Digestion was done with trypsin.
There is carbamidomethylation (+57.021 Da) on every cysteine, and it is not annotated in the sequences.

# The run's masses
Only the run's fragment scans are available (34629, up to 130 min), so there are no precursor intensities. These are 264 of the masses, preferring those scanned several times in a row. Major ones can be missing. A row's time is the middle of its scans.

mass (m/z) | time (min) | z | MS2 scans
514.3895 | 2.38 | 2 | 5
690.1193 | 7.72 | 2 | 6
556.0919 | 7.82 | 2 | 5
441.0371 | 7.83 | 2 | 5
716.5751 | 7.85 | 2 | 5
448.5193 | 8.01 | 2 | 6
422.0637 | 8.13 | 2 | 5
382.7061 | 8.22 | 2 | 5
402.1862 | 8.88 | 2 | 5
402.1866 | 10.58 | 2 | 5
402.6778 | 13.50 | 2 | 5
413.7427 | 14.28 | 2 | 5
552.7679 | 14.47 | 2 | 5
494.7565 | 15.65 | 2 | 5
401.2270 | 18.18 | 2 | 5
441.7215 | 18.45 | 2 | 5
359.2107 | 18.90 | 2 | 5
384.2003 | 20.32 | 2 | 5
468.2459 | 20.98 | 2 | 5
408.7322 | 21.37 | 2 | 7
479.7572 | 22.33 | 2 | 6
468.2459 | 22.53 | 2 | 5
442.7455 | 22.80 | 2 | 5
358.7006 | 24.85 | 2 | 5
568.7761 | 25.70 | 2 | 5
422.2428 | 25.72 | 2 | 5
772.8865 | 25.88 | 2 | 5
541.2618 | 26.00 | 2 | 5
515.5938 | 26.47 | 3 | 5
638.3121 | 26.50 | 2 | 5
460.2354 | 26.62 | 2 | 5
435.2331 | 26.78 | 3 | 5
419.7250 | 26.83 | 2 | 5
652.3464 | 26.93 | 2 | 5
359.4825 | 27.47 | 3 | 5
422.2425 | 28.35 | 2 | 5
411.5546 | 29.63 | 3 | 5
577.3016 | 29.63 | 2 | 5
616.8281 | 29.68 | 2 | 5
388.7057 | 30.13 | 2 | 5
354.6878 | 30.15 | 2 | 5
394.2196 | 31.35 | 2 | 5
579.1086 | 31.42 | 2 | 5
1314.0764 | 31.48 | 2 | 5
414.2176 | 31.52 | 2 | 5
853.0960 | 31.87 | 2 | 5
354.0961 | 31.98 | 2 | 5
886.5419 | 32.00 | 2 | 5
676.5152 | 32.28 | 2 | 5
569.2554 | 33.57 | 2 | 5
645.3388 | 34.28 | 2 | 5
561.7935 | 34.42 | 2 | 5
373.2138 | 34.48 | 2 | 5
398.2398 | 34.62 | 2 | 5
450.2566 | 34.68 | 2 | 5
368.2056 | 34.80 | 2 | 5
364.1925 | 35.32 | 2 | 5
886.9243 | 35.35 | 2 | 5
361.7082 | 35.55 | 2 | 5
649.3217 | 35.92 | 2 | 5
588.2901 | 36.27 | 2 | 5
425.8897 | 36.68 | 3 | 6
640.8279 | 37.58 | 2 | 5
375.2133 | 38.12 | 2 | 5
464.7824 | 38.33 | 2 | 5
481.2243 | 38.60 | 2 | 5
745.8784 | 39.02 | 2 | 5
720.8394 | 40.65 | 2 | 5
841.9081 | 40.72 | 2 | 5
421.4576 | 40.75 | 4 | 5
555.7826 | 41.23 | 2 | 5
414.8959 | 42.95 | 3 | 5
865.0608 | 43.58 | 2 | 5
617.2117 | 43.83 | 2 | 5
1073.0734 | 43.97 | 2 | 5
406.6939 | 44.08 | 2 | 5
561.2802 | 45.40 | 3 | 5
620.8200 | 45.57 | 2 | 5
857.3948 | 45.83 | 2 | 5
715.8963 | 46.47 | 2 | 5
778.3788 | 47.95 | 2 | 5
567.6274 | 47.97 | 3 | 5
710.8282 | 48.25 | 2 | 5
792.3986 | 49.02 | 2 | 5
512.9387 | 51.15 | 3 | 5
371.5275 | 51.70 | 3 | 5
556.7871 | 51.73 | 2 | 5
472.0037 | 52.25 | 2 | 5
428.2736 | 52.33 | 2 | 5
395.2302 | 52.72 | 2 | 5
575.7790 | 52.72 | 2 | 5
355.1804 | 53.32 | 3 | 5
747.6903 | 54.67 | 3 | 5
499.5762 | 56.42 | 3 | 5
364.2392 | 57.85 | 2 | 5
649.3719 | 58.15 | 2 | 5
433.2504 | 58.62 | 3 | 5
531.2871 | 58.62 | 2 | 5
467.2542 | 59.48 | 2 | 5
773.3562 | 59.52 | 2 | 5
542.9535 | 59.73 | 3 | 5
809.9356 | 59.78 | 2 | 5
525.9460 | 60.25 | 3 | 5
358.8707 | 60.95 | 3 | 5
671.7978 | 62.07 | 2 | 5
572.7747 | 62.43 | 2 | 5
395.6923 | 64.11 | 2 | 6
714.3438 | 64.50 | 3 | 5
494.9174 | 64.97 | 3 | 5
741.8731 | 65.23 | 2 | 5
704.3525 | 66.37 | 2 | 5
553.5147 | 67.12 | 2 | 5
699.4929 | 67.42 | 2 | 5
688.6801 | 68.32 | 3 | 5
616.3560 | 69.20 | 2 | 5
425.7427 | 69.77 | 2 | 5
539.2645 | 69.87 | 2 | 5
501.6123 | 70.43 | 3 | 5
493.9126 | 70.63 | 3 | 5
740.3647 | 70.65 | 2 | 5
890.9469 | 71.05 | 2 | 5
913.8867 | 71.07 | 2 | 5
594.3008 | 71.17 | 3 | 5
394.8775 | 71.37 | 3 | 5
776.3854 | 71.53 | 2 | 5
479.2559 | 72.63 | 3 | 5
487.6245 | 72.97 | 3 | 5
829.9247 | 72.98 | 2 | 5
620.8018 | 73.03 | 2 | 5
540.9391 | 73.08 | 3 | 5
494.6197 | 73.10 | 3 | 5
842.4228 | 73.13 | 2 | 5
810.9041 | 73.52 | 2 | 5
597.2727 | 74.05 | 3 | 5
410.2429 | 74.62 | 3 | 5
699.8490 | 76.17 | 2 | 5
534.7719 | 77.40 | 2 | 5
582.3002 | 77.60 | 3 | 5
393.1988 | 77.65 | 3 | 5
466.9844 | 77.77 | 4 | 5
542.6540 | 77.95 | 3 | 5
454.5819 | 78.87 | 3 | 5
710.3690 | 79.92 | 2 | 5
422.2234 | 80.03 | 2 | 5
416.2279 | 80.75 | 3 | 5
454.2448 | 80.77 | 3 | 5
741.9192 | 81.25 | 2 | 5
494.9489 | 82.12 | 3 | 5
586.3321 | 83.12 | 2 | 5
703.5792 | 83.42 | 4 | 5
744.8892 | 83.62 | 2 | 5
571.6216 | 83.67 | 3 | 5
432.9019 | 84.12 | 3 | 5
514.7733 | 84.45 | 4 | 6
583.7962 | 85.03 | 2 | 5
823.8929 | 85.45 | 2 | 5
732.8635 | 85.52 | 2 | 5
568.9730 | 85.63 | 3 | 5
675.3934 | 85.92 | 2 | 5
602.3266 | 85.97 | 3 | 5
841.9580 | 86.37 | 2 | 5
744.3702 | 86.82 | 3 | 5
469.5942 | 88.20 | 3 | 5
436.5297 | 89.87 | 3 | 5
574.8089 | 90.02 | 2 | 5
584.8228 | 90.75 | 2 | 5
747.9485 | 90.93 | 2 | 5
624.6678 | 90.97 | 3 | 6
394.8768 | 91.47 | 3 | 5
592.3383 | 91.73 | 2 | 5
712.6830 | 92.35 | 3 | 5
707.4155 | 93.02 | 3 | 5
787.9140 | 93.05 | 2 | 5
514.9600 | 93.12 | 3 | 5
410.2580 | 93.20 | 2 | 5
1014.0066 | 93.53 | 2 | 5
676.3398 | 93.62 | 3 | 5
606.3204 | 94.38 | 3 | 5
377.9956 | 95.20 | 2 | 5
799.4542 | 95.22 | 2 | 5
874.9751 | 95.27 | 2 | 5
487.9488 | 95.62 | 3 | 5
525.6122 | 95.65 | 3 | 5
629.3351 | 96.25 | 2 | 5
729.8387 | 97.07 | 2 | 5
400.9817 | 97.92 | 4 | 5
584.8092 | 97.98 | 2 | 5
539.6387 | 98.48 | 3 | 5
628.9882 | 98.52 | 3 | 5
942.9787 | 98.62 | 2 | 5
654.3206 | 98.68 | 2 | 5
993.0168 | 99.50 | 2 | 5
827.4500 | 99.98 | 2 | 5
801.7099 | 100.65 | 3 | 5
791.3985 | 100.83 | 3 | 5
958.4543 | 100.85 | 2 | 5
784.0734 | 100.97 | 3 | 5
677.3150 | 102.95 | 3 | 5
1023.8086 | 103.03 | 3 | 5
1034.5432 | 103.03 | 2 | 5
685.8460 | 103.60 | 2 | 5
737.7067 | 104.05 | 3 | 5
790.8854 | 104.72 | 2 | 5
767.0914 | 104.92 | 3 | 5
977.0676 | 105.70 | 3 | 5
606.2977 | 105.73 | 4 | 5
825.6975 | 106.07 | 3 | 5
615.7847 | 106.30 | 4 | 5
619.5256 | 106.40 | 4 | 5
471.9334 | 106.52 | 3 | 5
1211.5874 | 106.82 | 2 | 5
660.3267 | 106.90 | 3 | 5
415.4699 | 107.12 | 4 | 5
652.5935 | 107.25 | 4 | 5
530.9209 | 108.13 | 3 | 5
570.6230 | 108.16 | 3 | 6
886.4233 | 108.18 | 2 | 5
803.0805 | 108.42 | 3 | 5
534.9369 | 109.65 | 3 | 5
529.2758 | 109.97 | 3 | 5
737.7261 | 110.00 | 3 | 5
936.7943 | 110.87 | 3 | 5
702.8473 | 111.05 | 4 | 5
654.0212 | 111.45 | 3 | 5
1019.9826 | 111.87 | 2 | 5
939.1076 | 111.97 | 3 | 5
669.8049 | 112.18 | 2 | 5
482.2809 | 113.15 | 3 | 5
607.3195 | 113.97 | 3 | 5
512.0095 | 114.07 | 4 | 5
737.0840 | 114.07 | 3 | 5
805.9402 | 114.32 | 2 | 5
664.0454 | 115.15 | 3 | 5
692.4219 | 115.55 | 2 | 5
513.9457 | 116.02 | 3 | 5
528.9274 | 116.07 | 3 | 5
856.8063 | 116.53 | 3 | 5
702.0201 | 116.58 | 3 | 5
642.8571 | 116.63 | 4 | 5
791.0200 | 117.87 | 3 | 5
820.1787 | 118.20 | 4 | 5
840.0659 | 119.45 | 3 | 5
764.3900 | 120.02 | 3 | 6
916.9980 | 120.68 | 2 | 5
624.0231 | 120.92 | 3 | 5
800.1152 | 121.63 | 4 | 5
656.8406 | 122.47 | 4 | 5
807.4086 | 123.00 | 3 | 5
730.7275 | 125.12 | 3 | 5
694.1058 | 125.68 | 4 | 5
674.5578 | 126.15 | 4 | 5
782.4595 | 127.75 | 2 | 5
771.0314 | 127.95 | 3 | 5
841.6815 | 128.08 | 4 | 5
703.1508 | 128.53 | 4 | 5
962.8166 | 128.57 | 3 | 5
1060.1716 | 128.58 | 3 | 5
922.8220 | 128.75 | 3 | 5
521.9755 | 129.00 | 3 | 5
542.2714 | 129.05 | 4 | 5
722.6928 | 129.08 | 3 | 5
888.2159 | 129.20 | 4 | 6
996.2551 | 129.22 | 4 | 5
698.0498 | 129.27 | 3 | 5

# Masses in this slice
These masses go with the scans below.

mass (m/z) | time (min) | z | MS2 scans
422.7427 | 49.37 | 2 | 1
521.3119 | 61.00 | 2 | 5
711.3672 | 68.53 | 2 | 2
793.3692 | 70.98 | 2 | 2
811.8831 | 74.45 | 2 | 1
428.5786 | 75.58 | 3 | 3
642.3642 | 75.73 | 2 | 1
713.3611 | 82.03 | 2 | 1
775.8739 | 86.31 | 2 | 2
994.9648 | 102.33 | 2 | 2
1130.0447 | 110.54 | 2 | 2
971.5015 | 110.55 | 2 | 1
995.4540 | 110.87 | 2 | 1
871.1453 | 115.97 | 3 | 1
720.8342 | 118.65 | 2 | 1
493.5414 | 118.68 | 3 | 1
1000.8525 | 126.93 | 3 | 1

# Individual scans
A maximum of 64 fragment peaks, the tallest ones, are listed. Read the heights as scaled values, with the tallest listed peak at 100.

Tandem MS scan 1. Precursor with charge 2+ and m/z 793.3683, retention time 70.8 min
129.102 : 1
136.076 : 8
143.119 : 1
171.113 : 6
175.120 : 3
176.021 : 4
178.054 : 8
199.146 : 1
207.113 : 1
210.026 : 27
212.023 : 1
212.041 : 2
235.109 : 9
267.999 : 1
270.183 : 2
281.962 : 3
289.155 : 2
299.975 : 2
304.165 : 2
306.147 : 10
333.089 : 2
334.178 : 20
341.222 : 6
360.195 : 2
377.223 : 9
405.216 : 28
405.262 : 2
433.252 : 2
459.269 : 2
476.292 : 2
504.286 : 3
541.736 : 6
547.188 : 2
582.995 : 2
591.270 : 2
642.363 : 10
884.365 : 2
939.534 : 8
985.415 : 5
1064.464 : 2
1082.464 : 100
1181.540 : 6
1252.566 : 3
Call: VAYAVPTGAYCEER
Chance of being right: 0.99
Annotated peaks:
mz,ion
136.076,Y immonium
143.119,a2
171.113,b2
175.120,y1
207.113,int. AY-CO
235.109,int. AY
304.165,y2
306.147,int. AYA
334.178,b3
377.223,a4
405.216,b4
476.292,a5
504.286,b5
541.736,y9^2
591.270,y10^2
884.365,y7
985.415,y8
1064.464,y9-H2O
1082.464,y9
1181.540,y10
1252.566,y11

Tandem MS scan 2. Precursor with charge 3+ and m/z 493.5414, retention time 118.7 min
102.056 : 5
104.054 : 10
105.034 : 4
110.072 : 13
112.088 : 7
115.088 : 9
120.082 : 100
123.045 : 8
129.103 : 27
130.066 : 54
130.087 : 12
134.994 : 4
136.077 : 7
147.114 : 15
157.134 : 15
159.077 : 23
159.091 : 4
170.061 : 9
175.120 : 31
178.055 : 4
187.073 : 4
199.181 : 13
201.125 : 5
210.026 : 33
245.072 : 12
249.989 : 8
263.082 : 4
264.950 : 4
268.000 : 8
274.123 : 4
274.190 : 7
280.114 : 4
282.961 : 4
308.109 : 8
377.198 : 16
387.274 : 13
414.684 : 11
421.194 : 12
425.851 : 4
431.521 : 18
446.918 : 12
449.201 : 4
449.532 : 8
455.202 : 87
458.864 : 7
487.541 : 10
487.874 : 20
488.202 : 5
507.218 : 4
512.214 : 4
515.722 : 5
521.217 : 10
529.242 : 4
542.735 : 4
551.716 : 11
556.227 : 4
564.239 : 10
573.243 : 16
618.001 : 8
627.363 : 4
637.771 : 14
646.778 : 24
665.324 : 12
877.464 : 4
Call: no peptide assigned

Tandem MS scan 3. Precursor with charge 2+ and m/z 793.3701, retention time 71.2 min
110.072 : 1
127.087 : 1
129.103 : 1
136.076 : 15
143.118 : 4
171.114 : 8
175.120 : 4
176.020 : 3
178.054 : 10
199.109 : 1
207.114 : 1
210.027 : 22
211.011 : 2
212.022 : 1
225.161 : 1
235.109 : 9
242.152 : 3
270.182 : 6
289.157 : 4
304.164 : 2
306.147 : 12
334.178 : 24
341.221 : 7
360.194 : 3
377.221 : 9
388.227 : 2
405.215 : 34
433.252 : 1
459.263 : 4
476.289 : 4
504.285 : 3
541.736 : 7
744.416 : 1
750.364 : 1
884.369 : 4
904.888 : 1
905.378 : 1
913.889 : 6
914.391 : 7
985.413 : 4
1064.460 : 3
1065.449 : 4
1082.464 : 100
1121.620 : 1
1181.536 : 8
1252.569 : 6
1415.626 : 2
The same precursor as scan 1 and at about the same time. The peaks in common include scan 1's y1, y2, y7, y8, y9, y9^2, y10 and y11.
Call: VAYAVPTGAYCEER
Chance of being right: 0.99
Annotated peaks:
mz,ion
136.076,Y immonium
143.118,a2
171.114,b2
175.120,y1
199.109,int. PT
207.114,int. AY-CO
235.109,int. AY
304.164,y2
306.147,int. AYA
334.178,b3
377.221,a4
405.215,b4
476.289,a5
504.285,b5
541.736,y9^2
884.369,y7
985.413,y8
1064.460,y9-H2O
1065.449,y9-NH3
1082.464,y9
1181.536,y10
1252.569,y11
1415.626,y12

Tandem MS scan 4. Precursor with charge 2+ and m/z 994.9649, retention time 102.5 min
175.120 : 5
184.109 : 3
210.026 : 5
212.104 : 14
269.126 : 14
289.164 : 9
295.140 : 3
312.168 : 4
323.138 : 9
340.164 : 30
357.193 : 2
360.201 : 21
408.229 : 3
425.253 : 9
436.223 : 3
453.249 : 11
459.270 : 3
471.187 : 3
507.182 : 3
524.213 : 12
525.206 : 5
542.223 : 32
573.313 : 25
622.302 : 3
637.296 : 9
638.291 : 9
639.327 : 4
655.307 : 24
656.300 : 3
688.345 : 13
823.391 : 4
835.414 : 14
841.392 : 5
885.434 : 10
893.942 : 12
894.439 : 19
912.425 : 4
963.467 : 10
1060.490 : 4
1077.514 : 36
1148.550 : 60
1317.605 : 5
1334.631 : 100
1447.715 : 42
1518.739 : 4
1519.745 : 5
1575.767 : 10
Call: SDPNGAIWANQFDNVANR
Chance of being right: 0.99
Annotated peaks:
mz,ion
175.120,y1
184.109,int. PN-CO
212.104,int. PN
269.126,int. PNG
289.164,y2
340.164,int. PNGA
360.201,y3
453.249,int. PNGAI
459.270,y4
471.187,b5
524.213,b6-H2O
542.223,b6
573.313,y5
637.296,b7-H2O
639.327,int. PNGAIW
655.307,b7
688.345,y6
835.414,y7
841.392,b8
885.434,y16-NH3^2
893.942,y16^2
894.439,y16^2 13C
912.425,b9
963.467,y8
1060.490,y9-NH3
1077.514,y9
1148.550,y10
1317.605,y11-NH3
1334.631,y11
1447.715,y12
1575.767,y14

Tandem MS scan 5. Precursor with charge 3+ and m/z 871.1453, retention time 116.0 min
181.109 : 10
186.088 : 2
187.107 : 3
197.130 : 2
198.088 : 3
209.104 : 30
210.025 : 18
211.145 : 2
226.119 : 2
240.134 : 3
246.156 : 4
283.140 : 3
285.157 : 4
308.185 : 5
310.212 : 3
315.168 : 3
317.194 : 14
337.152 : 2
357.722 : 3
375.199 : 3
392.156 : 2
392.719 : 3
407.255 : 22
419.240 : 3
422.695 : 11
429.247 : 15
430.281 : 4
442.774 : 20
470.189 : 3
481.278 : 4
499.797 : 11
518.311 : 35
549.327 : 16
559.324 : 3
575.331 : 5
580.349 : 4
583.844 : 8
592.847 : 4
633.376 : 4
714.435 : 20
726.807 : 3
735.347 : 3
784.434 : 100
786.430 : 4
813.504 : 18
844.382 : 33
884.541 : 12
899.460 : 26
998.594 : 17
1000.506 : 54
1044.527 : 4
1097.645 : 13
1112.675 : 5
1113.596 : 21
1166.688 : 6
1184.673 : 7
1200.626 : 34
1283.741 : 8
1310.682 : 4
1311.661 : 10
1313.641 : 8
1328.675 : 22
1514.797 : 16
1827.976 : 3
Call: HAPIVPVVANVSVQSITDPQEIAAR
Chance of being right: 0.99
Annotated peaks:
mz,ion
181.109,a2
186.088,int. AN
187.107,int. VS
197.130,int. VP
209.104,b2
211.145,int. PI
226.119,int. PQ
246.156,y2
285.157,int. VAN
308.185,b6^2
310.212,int. PIV
315.168,int. SVQ
317.194,y3
357.722,b7^2
392.719,y7^2
407.255,b8^2
419.240,b4
430.281,y4
442.774,b9^2
470.189,int. DPQE
481.278,int. PVVAN
499.797,b10^2
518.311,b5
549.327,b11^2
559.324,y5
580.349,int. PVVANV
583.844,b12-H2O^2
592.847,b12^2
633.376,b13-H2O^2
714.435,b7
784.434,y7
813.504,b8
884.541,b9
899.460,y8
998.594,b10
1000.506,y9
1097.645,b11
1113.596,y10
1166.688,b12-H2O
1184.673,b12
1200.626,y11
1283.741,b13
1310.682,y12-H2O
1311.661,y12-NH3
1328.675,y12
1514.797,y14
1827.976,b18

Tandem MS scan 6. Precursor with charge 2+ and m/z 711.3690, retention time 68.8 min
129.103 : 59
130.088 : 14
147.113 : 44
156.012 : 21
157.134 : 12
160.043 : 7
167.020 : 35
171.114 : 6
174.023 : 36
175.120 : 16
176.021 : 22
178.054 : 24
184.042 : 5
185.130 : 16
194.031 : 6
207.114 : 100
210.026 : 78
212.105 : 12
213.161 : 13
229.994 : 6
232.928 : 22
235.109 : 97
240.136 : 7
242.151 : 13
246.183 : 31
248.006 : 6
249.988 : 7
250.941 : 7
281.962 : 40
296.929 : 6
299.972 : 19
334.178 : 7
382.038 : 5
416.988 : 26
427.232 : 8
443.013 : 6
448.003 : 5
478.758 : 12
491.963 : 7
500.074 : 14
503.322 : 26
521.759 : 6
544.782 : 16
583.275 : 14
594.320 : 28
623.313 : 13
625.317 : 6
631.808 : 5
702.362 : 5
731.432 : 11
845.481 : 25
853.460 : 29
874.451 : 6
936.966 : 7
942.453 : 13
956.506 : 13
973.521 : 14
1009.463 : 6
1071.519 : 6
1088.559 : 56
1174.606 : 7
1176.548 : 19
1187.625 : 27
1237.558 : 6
Call: SFVDQNLDKEVK
Chance of being right: 0.99
Annotated peaks:
mz,ion
129.103,y1-H2O
130.088,y1-NH3
147.113,y1
207.114,a2
235.109,b2
246.183,y2
334.178,b3
478.758,y8-NH3^2
503.322,y4
544.782,y9^2
594.320,y10^2
702.362,prec-H2O^2
731.432,y6
845.481,y7
956.506,y8-NH3
973.521,y8
1071.519,y9-NH3
1088.559,y9
1176.548,b10
1187.625,y10

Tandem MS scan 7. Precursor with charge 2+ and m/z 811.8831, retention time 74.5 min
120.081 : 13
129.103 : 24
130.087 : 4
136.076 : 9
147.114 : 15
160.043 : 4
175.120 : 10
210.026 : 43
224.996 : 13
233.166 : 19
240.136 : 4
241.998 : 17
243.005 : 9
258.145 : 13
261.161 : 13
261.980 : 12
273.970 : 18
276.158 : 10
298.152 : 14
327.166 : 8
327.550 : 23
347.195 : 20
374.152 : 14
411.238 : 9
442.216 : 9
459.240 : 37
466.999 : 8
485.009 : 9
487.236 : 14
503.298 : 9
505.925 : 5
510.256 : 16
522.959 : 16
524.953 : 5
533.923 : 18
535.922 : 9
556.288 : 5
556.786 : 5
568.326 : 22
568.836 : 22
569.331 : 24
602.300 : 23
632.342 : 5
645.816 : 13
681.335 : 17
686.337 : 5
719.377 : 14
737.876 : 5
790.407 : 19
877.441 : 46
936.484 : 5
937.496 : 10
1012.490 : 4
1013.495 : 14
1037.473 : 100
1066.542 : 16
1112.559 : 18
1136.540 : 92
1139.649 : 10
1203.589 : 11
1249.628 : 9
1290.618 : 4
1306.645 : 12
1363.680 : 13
Call: AGMGGIVCSASEASAVR
Chance of being right: 0.99
Annotated peaks:
mz,ion
175.120,y1
240.136,int. SAV-H2O
258.145,int. SAV
374.152,b5
459.240,a6
487.236,b6
503.298,y5
632.342,y6
719.377,y7
790.407,y8
877.441,y9
1037.473,y10
1136.540,y11
1249.628,y12
1306.645,y13
1363.680,y14
Probably co-isolated: FLASHEAQQVYAEK/2 at m/z 810.90, with y1 147.114, b2 261.161, y2 276.158, y3 347.195, y4 510.256, b5 556.288, y8 936.484, b9 1012.490

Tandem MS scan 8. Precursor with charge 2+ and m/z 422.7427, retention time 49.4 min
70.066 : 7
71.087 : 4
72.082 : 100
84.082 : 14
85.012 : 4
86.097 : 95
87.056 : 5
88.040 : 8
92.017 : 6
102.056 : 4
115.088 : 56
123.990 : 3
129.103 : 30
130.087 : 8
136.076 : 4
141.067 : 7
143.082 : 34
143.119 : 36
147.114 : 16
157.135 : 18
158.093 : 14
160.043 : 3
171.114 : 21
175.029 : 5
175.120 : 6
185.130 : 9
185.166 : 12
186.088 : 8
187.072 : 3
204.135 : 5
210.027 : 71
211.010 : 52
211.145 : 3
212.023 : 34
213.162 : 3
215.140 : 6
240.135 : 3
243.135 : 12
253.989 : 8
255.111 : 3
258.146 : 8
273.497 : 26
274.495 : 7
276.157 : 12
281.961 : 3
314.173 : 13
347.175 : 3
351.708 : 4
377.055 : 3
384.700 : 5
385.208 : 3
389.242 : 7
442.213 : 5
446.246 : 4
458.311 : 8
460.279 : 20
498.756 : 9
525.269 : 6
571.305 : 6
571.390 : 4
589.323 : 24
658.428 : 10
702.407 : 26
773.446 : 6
Call: AALEALEK
Chance of being right: 0.99
Annotated peaks:
mz,ion
84.082,K-NH3 immonium
86.097,L/I immonium
102.056,E immonium
115.088,a2
129.103,y1-H2O
130.087,y1-NH3
143.082,b2
147.114,y1
258.146,y2-H2O
276.157,y2
314.173,int. ALE
351.708,y6^2
385.208,b4
389.242,y3
460.279,y4
589.323,y5
702.407,y6
773.446,y7

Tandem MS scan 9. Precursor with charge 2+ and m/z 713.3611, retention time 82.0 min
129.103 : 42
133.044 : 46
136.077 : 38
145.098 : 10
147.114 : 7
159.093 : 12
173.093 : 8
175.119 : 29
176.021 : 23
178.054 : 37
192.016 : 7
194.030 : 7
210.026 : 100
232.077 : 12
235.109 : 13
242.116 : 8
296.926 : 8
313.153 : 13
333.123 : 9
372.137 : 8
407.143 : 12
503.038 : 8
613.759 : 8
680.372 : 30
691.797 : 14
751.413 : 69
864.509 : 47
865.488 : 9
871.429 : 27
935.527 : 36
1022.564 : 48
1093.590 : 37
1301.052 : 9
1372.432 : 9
Call: TACASALAASYLAR
Chance of being right: 0.99
Annotated peaks:
mz,ion
133.044,C(cam) immonium
136.077,Y immonium
145.098,a2
173.093,b2
175.119,y1
232.077,int. AC
333.123,b3
680.372,y6
751.413,y7
864.509,y8
935.527,y9
1022.564,y10
1093.590,y11

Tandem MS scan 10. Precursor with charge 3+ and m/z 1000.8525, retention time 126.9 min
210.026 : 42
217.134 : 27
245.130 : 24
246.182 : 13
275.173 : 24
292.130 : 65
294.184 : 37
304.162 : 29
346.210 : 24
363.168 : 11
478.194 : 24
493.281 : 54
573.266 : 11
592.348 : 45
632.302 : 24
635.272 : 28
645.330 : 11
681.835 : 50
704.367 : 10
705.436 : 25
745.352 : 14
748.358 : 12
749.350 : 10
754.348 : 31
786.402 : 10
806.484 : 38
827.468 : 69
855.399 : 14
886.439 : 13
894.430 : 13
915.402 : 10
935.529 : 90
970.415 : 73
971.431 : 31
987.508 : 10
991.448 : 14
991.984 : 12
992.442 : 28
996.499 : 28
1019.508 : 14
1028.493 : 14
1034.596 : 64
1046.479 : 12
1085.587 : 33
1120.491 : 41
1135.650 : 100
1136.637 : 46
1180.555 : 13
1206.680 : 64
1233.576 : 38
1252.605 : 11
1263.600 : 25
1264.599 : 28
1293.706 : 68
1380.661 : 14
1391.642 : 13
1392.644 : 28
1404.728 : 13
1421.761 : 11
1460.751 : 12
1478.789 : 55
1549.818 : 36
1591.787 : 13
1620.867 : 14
Call: YQADYLTDPITVAAGQSATVETLVFAGAK
Chance of being right: 0.90
Annotated peaks:
mz,ion
275.173,y3
292.130,b2
346.210,y4
363.168,b3
478.194,b4
493.281,y5
592.348,y6
705.436,y7
754.348,b6
806.484,y8
855.399,b7
935.529,y9
970.415,b8
1034.596,y10
1135.650,y11
1180.555,b10
1206.680,y12
1263.600,b11-H2O
1264.599,b11-NH3
1293.706,y13
1380.661,b12
1404.728,y14-NH3
1421.761,y14
1478.789,y15
1549.818,y16
1620.867,y17

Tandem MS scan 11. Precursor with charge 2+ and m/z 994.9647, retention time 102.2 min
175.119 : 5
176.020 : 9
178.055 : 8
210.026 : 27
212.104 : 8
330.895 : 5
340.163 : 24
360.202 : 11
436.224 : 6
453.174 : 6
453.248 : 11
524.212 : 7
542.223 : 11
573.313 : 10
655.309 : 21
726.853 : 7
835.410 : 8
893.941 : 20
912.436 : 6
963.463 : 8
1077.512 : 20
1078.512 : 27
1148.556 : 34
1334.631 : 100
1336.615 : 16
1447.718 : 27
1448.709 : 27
Same precursor as scan 4 and at about the same time. Recurring here: scan 4's y5, y7, y8, y9, y10, y11, y12 and y16^2.
Call: SDPNGAIWANQFDNVANR
Chance of being right: 0.99
Annotated peaks:
mz,ion
175.119,y1
212.104,int. PN
340.163,int. PNGA
360.202,y3
453.174,b5-H2O
453.248,int. PNGAI
524.212,b6-H2O
542.223,b6
573.313,y5
655.309,b7
835.410,y7
893.941,y16^2
963.463,y8
1077.512,y9
1148.556,y10
1334.631,y11
1447.718,y12

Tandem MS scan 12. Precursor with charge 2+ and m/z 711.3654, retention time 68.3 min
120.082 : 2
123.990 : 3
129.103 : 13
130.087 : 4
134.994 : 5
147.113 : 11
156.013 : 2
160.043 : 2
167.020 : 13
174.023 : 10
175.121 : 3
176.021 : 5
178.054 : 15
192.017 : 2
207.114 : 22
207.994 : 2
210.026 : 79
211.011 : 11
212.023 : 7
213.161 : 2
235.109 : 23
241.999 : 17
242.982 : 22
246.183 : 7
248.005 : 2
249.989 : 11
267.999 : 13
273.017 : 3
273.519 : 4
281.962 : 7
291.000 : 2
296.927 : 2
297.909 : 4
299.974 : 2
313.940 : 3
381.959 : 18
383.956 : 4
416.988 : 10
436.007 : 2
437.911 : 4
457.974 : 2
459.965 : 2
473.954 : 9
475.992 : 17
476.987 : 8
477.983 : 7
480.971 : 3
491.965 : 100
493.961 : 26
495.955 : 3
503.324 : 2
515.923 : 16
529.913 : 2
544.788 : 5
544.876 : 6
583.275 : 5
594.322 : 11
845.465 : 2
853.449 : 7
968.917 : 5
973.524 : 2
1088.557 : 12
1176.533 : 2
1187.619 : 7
Same precursor as scan 6 and at about the same time. Recurring here: that scan's y2, y4, y7, y8, y9, y9^2, y10 and y10^2.
Call: SFVDQNLDKEVK
Chance of being right: 0.99
Annotated peaks:
mz,ion
120.082,F immonium
129.103,y1-H2O
130.087,y1-NH3
147.113,y1
207.114,a2
235.109,b2
246.183,y2
503.324,y4
544.788,y9^2
594.322,y10^2
845.465,y7
973.524,y8
1088.557,y9
1176.533,b10
1187.619,y10

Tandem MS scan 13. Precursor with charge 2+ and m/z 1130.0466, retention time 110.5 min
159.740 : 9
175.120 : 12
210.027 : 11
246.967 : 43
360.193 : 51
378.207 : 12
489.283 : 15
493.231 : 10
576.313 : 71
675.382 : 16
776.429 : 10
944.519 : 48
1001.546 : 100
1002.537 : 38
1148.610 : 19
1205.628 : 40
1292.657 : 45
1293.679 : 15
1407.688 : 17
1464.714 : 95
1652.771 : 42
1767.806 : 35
Call: no reliable match

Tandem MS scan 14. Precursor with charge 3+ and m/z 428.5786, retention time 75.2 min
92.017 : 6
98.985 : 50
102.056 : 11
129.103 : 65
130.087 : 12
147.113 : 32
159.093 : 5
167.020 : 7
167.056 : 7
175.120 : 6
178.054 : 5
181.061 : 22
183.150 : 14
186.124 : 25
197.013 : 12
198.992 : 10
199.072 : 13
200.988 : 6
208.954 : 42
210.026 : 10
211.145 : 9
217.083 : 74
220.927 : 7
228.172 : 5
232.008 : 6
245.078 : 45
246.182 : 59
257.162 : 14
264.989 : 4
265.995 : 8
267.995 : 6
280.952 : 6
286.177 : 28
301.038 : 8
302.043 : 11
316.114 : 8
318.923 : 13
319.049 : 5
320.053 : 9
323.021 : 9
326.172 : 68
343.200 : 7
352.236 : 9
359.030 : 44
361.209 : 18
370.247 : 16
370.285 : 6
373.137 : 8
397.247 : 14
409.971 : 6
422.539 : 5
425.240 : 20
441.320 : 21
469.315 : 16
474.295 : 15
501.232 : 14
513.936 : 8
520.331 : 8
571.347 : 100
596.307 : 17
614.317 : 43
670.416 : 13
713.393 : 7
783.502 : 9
Call: DEAGKLVPLDVK
Chance of being right: 0.99
Annotated peaks:
mz,ion
102.056,E immonium
129.103,y1-H2O
130.087,y1-NH3
147.113,y1
183.150,int. PL-CO
186.124,int. GK
211.145,int. PL
217.083,a2
228.172,y2-H2O
245.078,b2
246.182,y2
257.162,int. AGK
286.177,y5^2
316.114,b3
326.172,int. PLD
343.200,y3-H2O
361.209,y3
370.247,int. AGKL
373.137,b4
425.240,int. VPLD
474.295,y4
501.232,b5
520.331,y10^2
571.347,y5
596.307,b6-H2O
614.317,b6
670.416,y6
783.502,y7

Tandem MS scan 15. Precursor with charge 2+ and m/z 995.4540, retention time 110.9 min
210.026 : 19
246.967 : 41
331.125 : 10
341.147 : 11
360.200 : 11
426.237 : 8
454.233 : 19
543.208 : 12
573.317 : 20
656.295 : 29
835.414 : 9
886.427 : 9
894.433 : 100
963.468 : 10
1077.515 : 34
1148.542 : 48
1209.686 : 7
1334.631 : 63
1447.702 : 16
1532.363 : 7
Against scan 4, the neutral mass is about 0.98 Da heavier. Recurring here: that scan's y3, y5, y7, y8, y9, y10, y11 and y12. Shifted by that mass, divided by the ion's charge: scan 4's b6 to 543.208, b7 to 656.295, y16^2 to 894.433.
Call: SDPN(+0.98)GAIWANQFDNVANR
Chance of being right: 0.95
Annotated peaks:
mz,ion
341.147,int. PN(+0.98)GA
360.200,y3
454.233,int. PN(+0.98)GAI
543.208,b6
573.317,y5
656.295,b7
835.414,y7
894.433,y16^2
963.468,y8
1077.515,y9
1148.542,y10
1334.631,y11
1447.702,y12

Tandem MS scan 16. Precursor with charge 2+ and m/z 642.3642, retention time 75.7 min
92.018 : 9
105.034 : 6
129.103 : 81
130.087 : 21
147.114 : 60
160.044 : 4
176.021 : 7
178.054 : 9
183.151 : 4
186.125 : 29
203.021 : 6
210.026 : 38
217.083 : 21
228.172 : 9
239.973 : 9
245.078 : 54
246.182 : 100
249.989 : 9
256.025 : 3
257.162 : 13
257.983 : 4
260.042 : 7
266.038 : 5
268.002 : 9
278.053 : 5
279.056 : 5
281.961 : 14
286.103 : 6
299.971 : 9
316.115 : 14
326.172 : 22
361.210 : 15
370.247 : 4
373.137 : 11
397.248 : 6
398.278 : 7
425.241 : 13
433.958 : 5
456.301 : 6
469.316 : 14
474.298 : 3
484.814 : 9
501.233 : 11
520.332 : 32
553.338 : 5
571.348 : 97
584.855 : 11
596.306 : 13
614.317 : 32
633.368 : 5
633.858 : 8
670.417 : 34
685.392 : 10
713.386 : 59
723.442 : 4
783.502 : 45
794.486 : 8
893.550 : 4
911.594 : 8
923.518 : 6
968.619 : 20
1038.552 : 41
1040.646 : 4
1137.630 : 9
The same neutral mass as scan 14, in a different charge state. The peaks in common include that scan's y1, y2, y3, y4, y5, y6, y7 and y10^2.
Call: DEAGKLVPLDVK
Chance of being right: 0.99
Annotated peaks:
mz,ion
129.103,y1-H2O
130.087,y1-NH3
147.114,y1
186.125,int. GK
217.083,a2
228.172,y2-H2O
245.078,b2
246.182,y2
257.162,int. AGK
316.115,b3
326.172,int. PLD
361.210,y3
370.247,int. AGKL
373.137,b4
398.278,int. GKLV
425.241,int. VPLD
456.301,y8^2
474.298,y4
484.814,y9^2
501.233,b5
520.332,y10^2
553.338,y5-H2O
571.348,y5
584.855,y11^2
596.306,b6-H2O
614.317,b6
633.368,prec-H2O^2
633.858,prec-NH3^2
670.417,y6
685.392,a7
713.386,b7
783.502,y7
911.594,y8
923.518,b9
968.619,y9
1038.552,b10
1137.630,b11

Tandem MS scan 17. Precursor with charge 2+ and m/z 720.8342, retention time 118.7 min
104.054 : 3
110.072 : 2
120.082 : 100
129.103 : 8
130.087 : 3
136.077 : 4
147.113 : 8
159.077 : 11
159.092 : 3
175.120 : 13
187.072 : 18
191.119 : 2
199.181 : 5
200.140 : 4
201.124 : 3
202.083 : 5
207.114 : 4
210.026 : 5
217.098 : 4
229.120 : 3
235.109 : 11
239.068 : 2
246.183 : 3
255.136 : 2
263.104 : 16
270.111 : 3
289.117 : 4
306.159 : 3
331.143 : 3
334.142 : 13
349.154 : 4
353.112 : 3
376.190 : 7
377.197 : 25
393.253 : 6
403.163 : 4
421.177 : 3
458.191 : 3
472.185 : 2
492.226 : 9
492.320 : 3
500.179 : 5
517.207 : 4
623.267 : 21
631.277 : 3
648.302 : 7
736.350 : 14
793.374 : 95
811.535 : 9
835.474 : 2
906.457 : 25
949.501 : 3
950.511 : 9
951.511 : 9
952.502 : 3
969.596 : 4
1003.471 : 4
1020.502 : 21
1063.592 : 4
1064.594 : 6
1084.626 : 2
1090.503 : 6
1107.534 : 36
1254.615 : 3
Call: DAFSNLGLMDAMR
Chance of being right: 0.99
Annotated peaks:
mz,ion
104.054,M immonium
120.082,F immonium
159.077,a2
175.120,y1
187.072,b2
202.083,int. SN
207.114,int. FS-CO
217.098,int. FS-H2O
235.109,int. FS
306.159,y2
331.143,int. FSN-H2O
334.142,b3
349.154,int. FSN
377.197,y3
403.163,b4-H2O
421.177,b4
492.226,y4
517.207,b5-H2O
623.267,y5
631.277,b6-NH3
648.302,b6
736.350,y6
793.374,y7
906.457,y8
1003.471,y9-NH3
1020.502,y9
1090.503,y10-NH3
1107.534,y10
1254.615,y11

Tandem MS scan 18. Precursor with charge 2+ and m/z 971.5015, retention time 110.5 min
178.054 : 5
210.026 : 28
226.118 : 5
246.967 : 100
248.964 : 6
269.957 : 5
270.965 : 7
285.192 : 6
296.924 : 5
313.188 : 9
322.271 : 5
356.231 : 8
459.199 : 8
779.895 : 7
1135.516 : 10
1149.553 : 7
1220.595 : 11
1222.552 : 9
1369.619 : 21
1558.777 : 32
Call: AAGLAPQLAWAADSTLEEK
Chance of being right: 0.60
Other candidates: other 0.40
Annotated peaks:
mz,ion
285.192,a4
313.188,b4
779.895,y14^2
1149.553,y10
1220.595,y11
1558.777,y14

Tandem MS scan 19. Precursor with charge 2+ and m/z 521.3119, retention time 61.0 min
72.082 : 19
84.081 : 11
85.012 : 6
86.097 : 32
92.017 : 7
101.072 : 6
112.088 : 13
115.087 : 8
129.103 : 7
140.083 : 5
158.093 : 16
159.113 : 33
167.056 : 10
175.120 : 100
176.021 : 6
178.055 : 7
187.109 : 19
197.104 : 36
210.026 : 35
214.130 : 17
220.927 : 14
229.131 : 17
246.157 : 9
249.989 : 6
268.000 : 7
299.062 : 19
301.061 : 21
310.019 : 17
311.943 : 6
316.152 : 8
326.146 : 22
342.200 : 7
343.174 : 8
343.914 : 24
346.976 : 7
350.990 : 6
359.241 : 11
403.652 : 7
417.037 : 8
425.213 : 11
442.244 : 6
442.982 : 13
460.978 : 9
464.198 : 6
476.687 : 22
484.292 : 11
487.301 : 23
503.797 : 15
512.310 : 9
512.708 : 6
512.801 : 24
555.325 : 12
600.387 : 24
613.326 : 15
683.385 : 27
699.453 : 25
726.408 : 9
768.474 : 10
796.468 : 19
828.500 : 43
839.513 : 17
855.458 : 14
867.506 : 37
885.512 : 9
Call: GREVIQLAR
Chance of being right: 0.99
Annotated peaks:
mz,ion
72.082,V immonium
86.097,L/I immonium
101.072,Q immonium
112.088,R-NH3 immonium
158.093,y1-NH3
175.120,y1
197.104,b2-NH3
214.130,b2
229.131,y2-NH3
246.157,y2
326.146,b3-NH3
342.200,b6^2
343.174,b3
359.241,y3
425.213,b4-NH3
442.244,b4
484.292,y8-NH3^2
487.301,y4
512.310,prec-H2O^2
512.801,prec-NH3^2
555.325,b5
600.387,y5
683.385,b6
699.453,y6
768.474,a7
796.468,b7
828.500,y7
839.513,a8
867.506,b8

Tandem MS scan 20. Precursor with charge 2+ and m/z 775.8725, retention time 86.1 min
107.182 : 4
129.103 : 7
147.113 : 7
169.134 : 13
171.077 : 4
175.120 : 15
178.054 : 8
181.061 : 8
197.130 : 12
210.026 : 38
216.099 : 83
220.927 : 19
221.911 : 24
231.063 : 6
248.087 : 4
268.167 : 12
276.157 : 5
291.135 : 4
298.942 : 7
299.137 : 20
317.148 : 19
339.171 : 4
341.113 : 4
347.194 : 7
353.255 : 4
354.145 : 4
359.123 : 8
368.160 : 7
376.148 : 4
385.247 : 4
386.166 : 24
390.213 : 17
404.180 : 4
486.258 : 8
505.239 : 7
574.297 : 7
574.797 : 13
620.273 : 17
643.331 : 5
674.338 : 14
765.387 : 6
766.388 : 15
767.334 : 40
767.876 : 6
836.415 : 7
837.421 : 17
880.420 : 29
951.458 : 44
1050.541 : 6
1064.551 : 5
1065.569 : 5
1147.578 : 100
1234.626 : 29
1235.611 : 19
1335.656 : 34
Call: SQTSPVALFDDQSR
Chance of being right: 0.99
Annotated peaks:
mz,ion
169.134,int. PV-CO
175.120,y1
197.130,int. PV
216.099,b2
231.063,int. DD
268.167,int. PVA
299.137,b3-H2O
317.148,b3
359.123,int. DDQ
386.166,b4-H2O
390.213,y3
404.180,b4
505.239,y4
574.297,y10^2
620.273,y5
767.334,y6
880.420,y7
951.458,y8
1050.541,y9
1147.578,y10
1234.626,y11
1335.656,y12

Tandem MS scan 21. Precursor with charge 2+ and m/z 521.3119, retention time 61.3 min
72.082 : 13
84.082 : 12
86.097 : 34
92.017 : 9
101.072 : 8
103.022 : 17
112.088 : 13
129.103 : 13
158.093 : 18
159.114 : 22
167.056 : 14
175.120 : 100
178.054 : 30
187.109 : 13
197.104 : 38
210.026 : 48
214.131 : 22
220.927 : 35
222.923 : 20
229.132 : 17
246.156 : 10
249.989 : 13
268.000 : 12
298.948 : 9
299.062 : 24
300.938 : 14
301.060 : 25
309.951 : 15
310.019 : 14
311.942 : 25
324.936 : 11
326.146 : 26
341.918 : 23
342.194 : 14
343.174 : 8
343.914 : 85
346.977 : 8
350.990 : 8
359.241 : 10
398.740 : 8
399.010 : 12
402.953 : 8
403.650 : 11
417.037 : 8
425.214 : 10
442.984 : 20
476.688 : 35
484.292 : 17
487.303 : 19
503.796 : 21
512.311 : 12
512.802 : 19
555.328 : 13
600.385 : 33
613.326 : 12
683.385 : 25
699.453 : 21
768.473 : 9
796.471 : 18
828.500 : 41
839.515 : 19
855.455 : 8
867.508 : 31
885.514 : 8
The same precursor as scan 19 and at about the same time. The peaks in common include scan 19's b8, y1, y2, y3, y4, y5, y6 and y7.
Call: GREVIQLAR
Chance of being right: 0.99
Annotated peaks:
mz,ion
72.082,V immonium
86.097,L/I immonium
101.072,Q immonium
112.088,R-NH3 immonium
158.093,y1-NH3
175.120,y1
197.104,b2-NH3
214.131,b2
229.132,y2-NH3
246.156,y2
326.146,b3-NH3
342.194,b6^2
343.174,b3
359.241,y3
398.740,b7^2
425.214,b4-NH3
484.292,y8-NH3^2
487.303,y4
512.311,prec-H2O^2
512.802,prec-NH3^2
555.328,b5
600.385,y5
683.385,b6
699.453,y6
768.473,a7
796.471,b7
828.500,y7
839.515,a8
867.508,b8

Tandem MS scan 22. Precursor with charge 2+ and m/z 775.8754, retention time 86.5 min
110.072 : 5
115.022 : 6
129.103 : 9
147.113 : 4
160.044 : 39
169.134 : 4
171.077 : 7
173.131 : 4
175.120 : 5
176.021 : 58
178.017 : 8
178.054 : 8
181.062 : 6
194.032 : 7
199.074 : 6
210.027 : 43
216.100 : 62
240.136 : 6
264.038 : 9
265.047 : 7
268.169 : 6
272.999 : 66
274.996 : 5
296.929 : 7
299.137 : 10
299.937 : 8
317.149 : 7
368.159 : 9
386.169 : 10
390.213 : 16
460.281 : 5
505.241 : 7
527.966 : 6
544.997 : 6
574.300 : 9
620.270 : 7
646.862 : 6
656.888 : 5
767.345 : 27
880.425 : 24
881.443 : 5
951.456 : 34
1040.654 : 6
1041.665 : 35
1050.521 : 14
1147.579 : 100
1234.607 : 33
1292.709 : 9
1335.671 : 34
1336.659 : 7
Same precursor as scan 20 and at about the same time. Recurring here: scan 20's y6, y7, y8, y9, y10, y10^2, y11 and y12.
Call: SQTSPVALFDDQSR
Chance of being right: 0.99
Annotated peaks:
mz,ion
175.120,y1
199.074,b2-NH3
216.100,b2
268.169,int. PVA
299.137,b3-H2O
317.149,b3
386.169,b4-H2O
390.213,y3
505.241,y4
574.300,y10^2
620.270,y5
767.345,y6
880.425,y7
951.456,y8
1050.521,y9
1147.579,y10
1234.607,y11
1335.671,y12

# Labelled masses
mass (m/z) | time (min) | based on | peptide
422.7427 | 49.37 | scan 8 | AALEALEK
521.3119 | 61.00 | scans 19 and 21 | GREVIQLAR
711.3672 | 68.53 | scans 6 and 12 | SFVDQNLDKEVK
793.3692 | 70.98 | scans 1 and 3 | VAYAVPTGAYCEER
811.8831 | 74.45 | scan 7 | AGMGGIVCSASEASAVR
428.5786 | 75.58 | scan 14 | DEAGKLVPLDVK
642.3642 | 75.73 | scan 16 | DEAGKLVPLDVK
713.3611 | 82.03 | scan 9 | TACASALAASYLAR
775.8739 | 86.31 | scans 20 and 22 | SQTSPVALFDDQSR
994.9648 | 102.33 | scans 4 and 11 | SDPNGAIWANQFDNVANR
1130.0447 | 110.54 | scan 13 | unassigned
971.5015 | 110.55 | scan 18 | AAGLAPQLAWAADSTLEEK (uncertain)
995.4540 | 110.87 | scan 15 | SDPN(+0.98)GAIWANQFDNVANR
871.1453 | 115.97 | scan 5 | HAPIVPVVANVSVQSITDPQEIAAR
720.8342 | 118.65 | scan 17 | DAFSNLGLMDAMR
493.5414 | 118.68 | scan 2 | unassigned
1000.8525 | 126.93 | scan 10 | YQADYLTDPITVAAGQSATVETLVFAGAK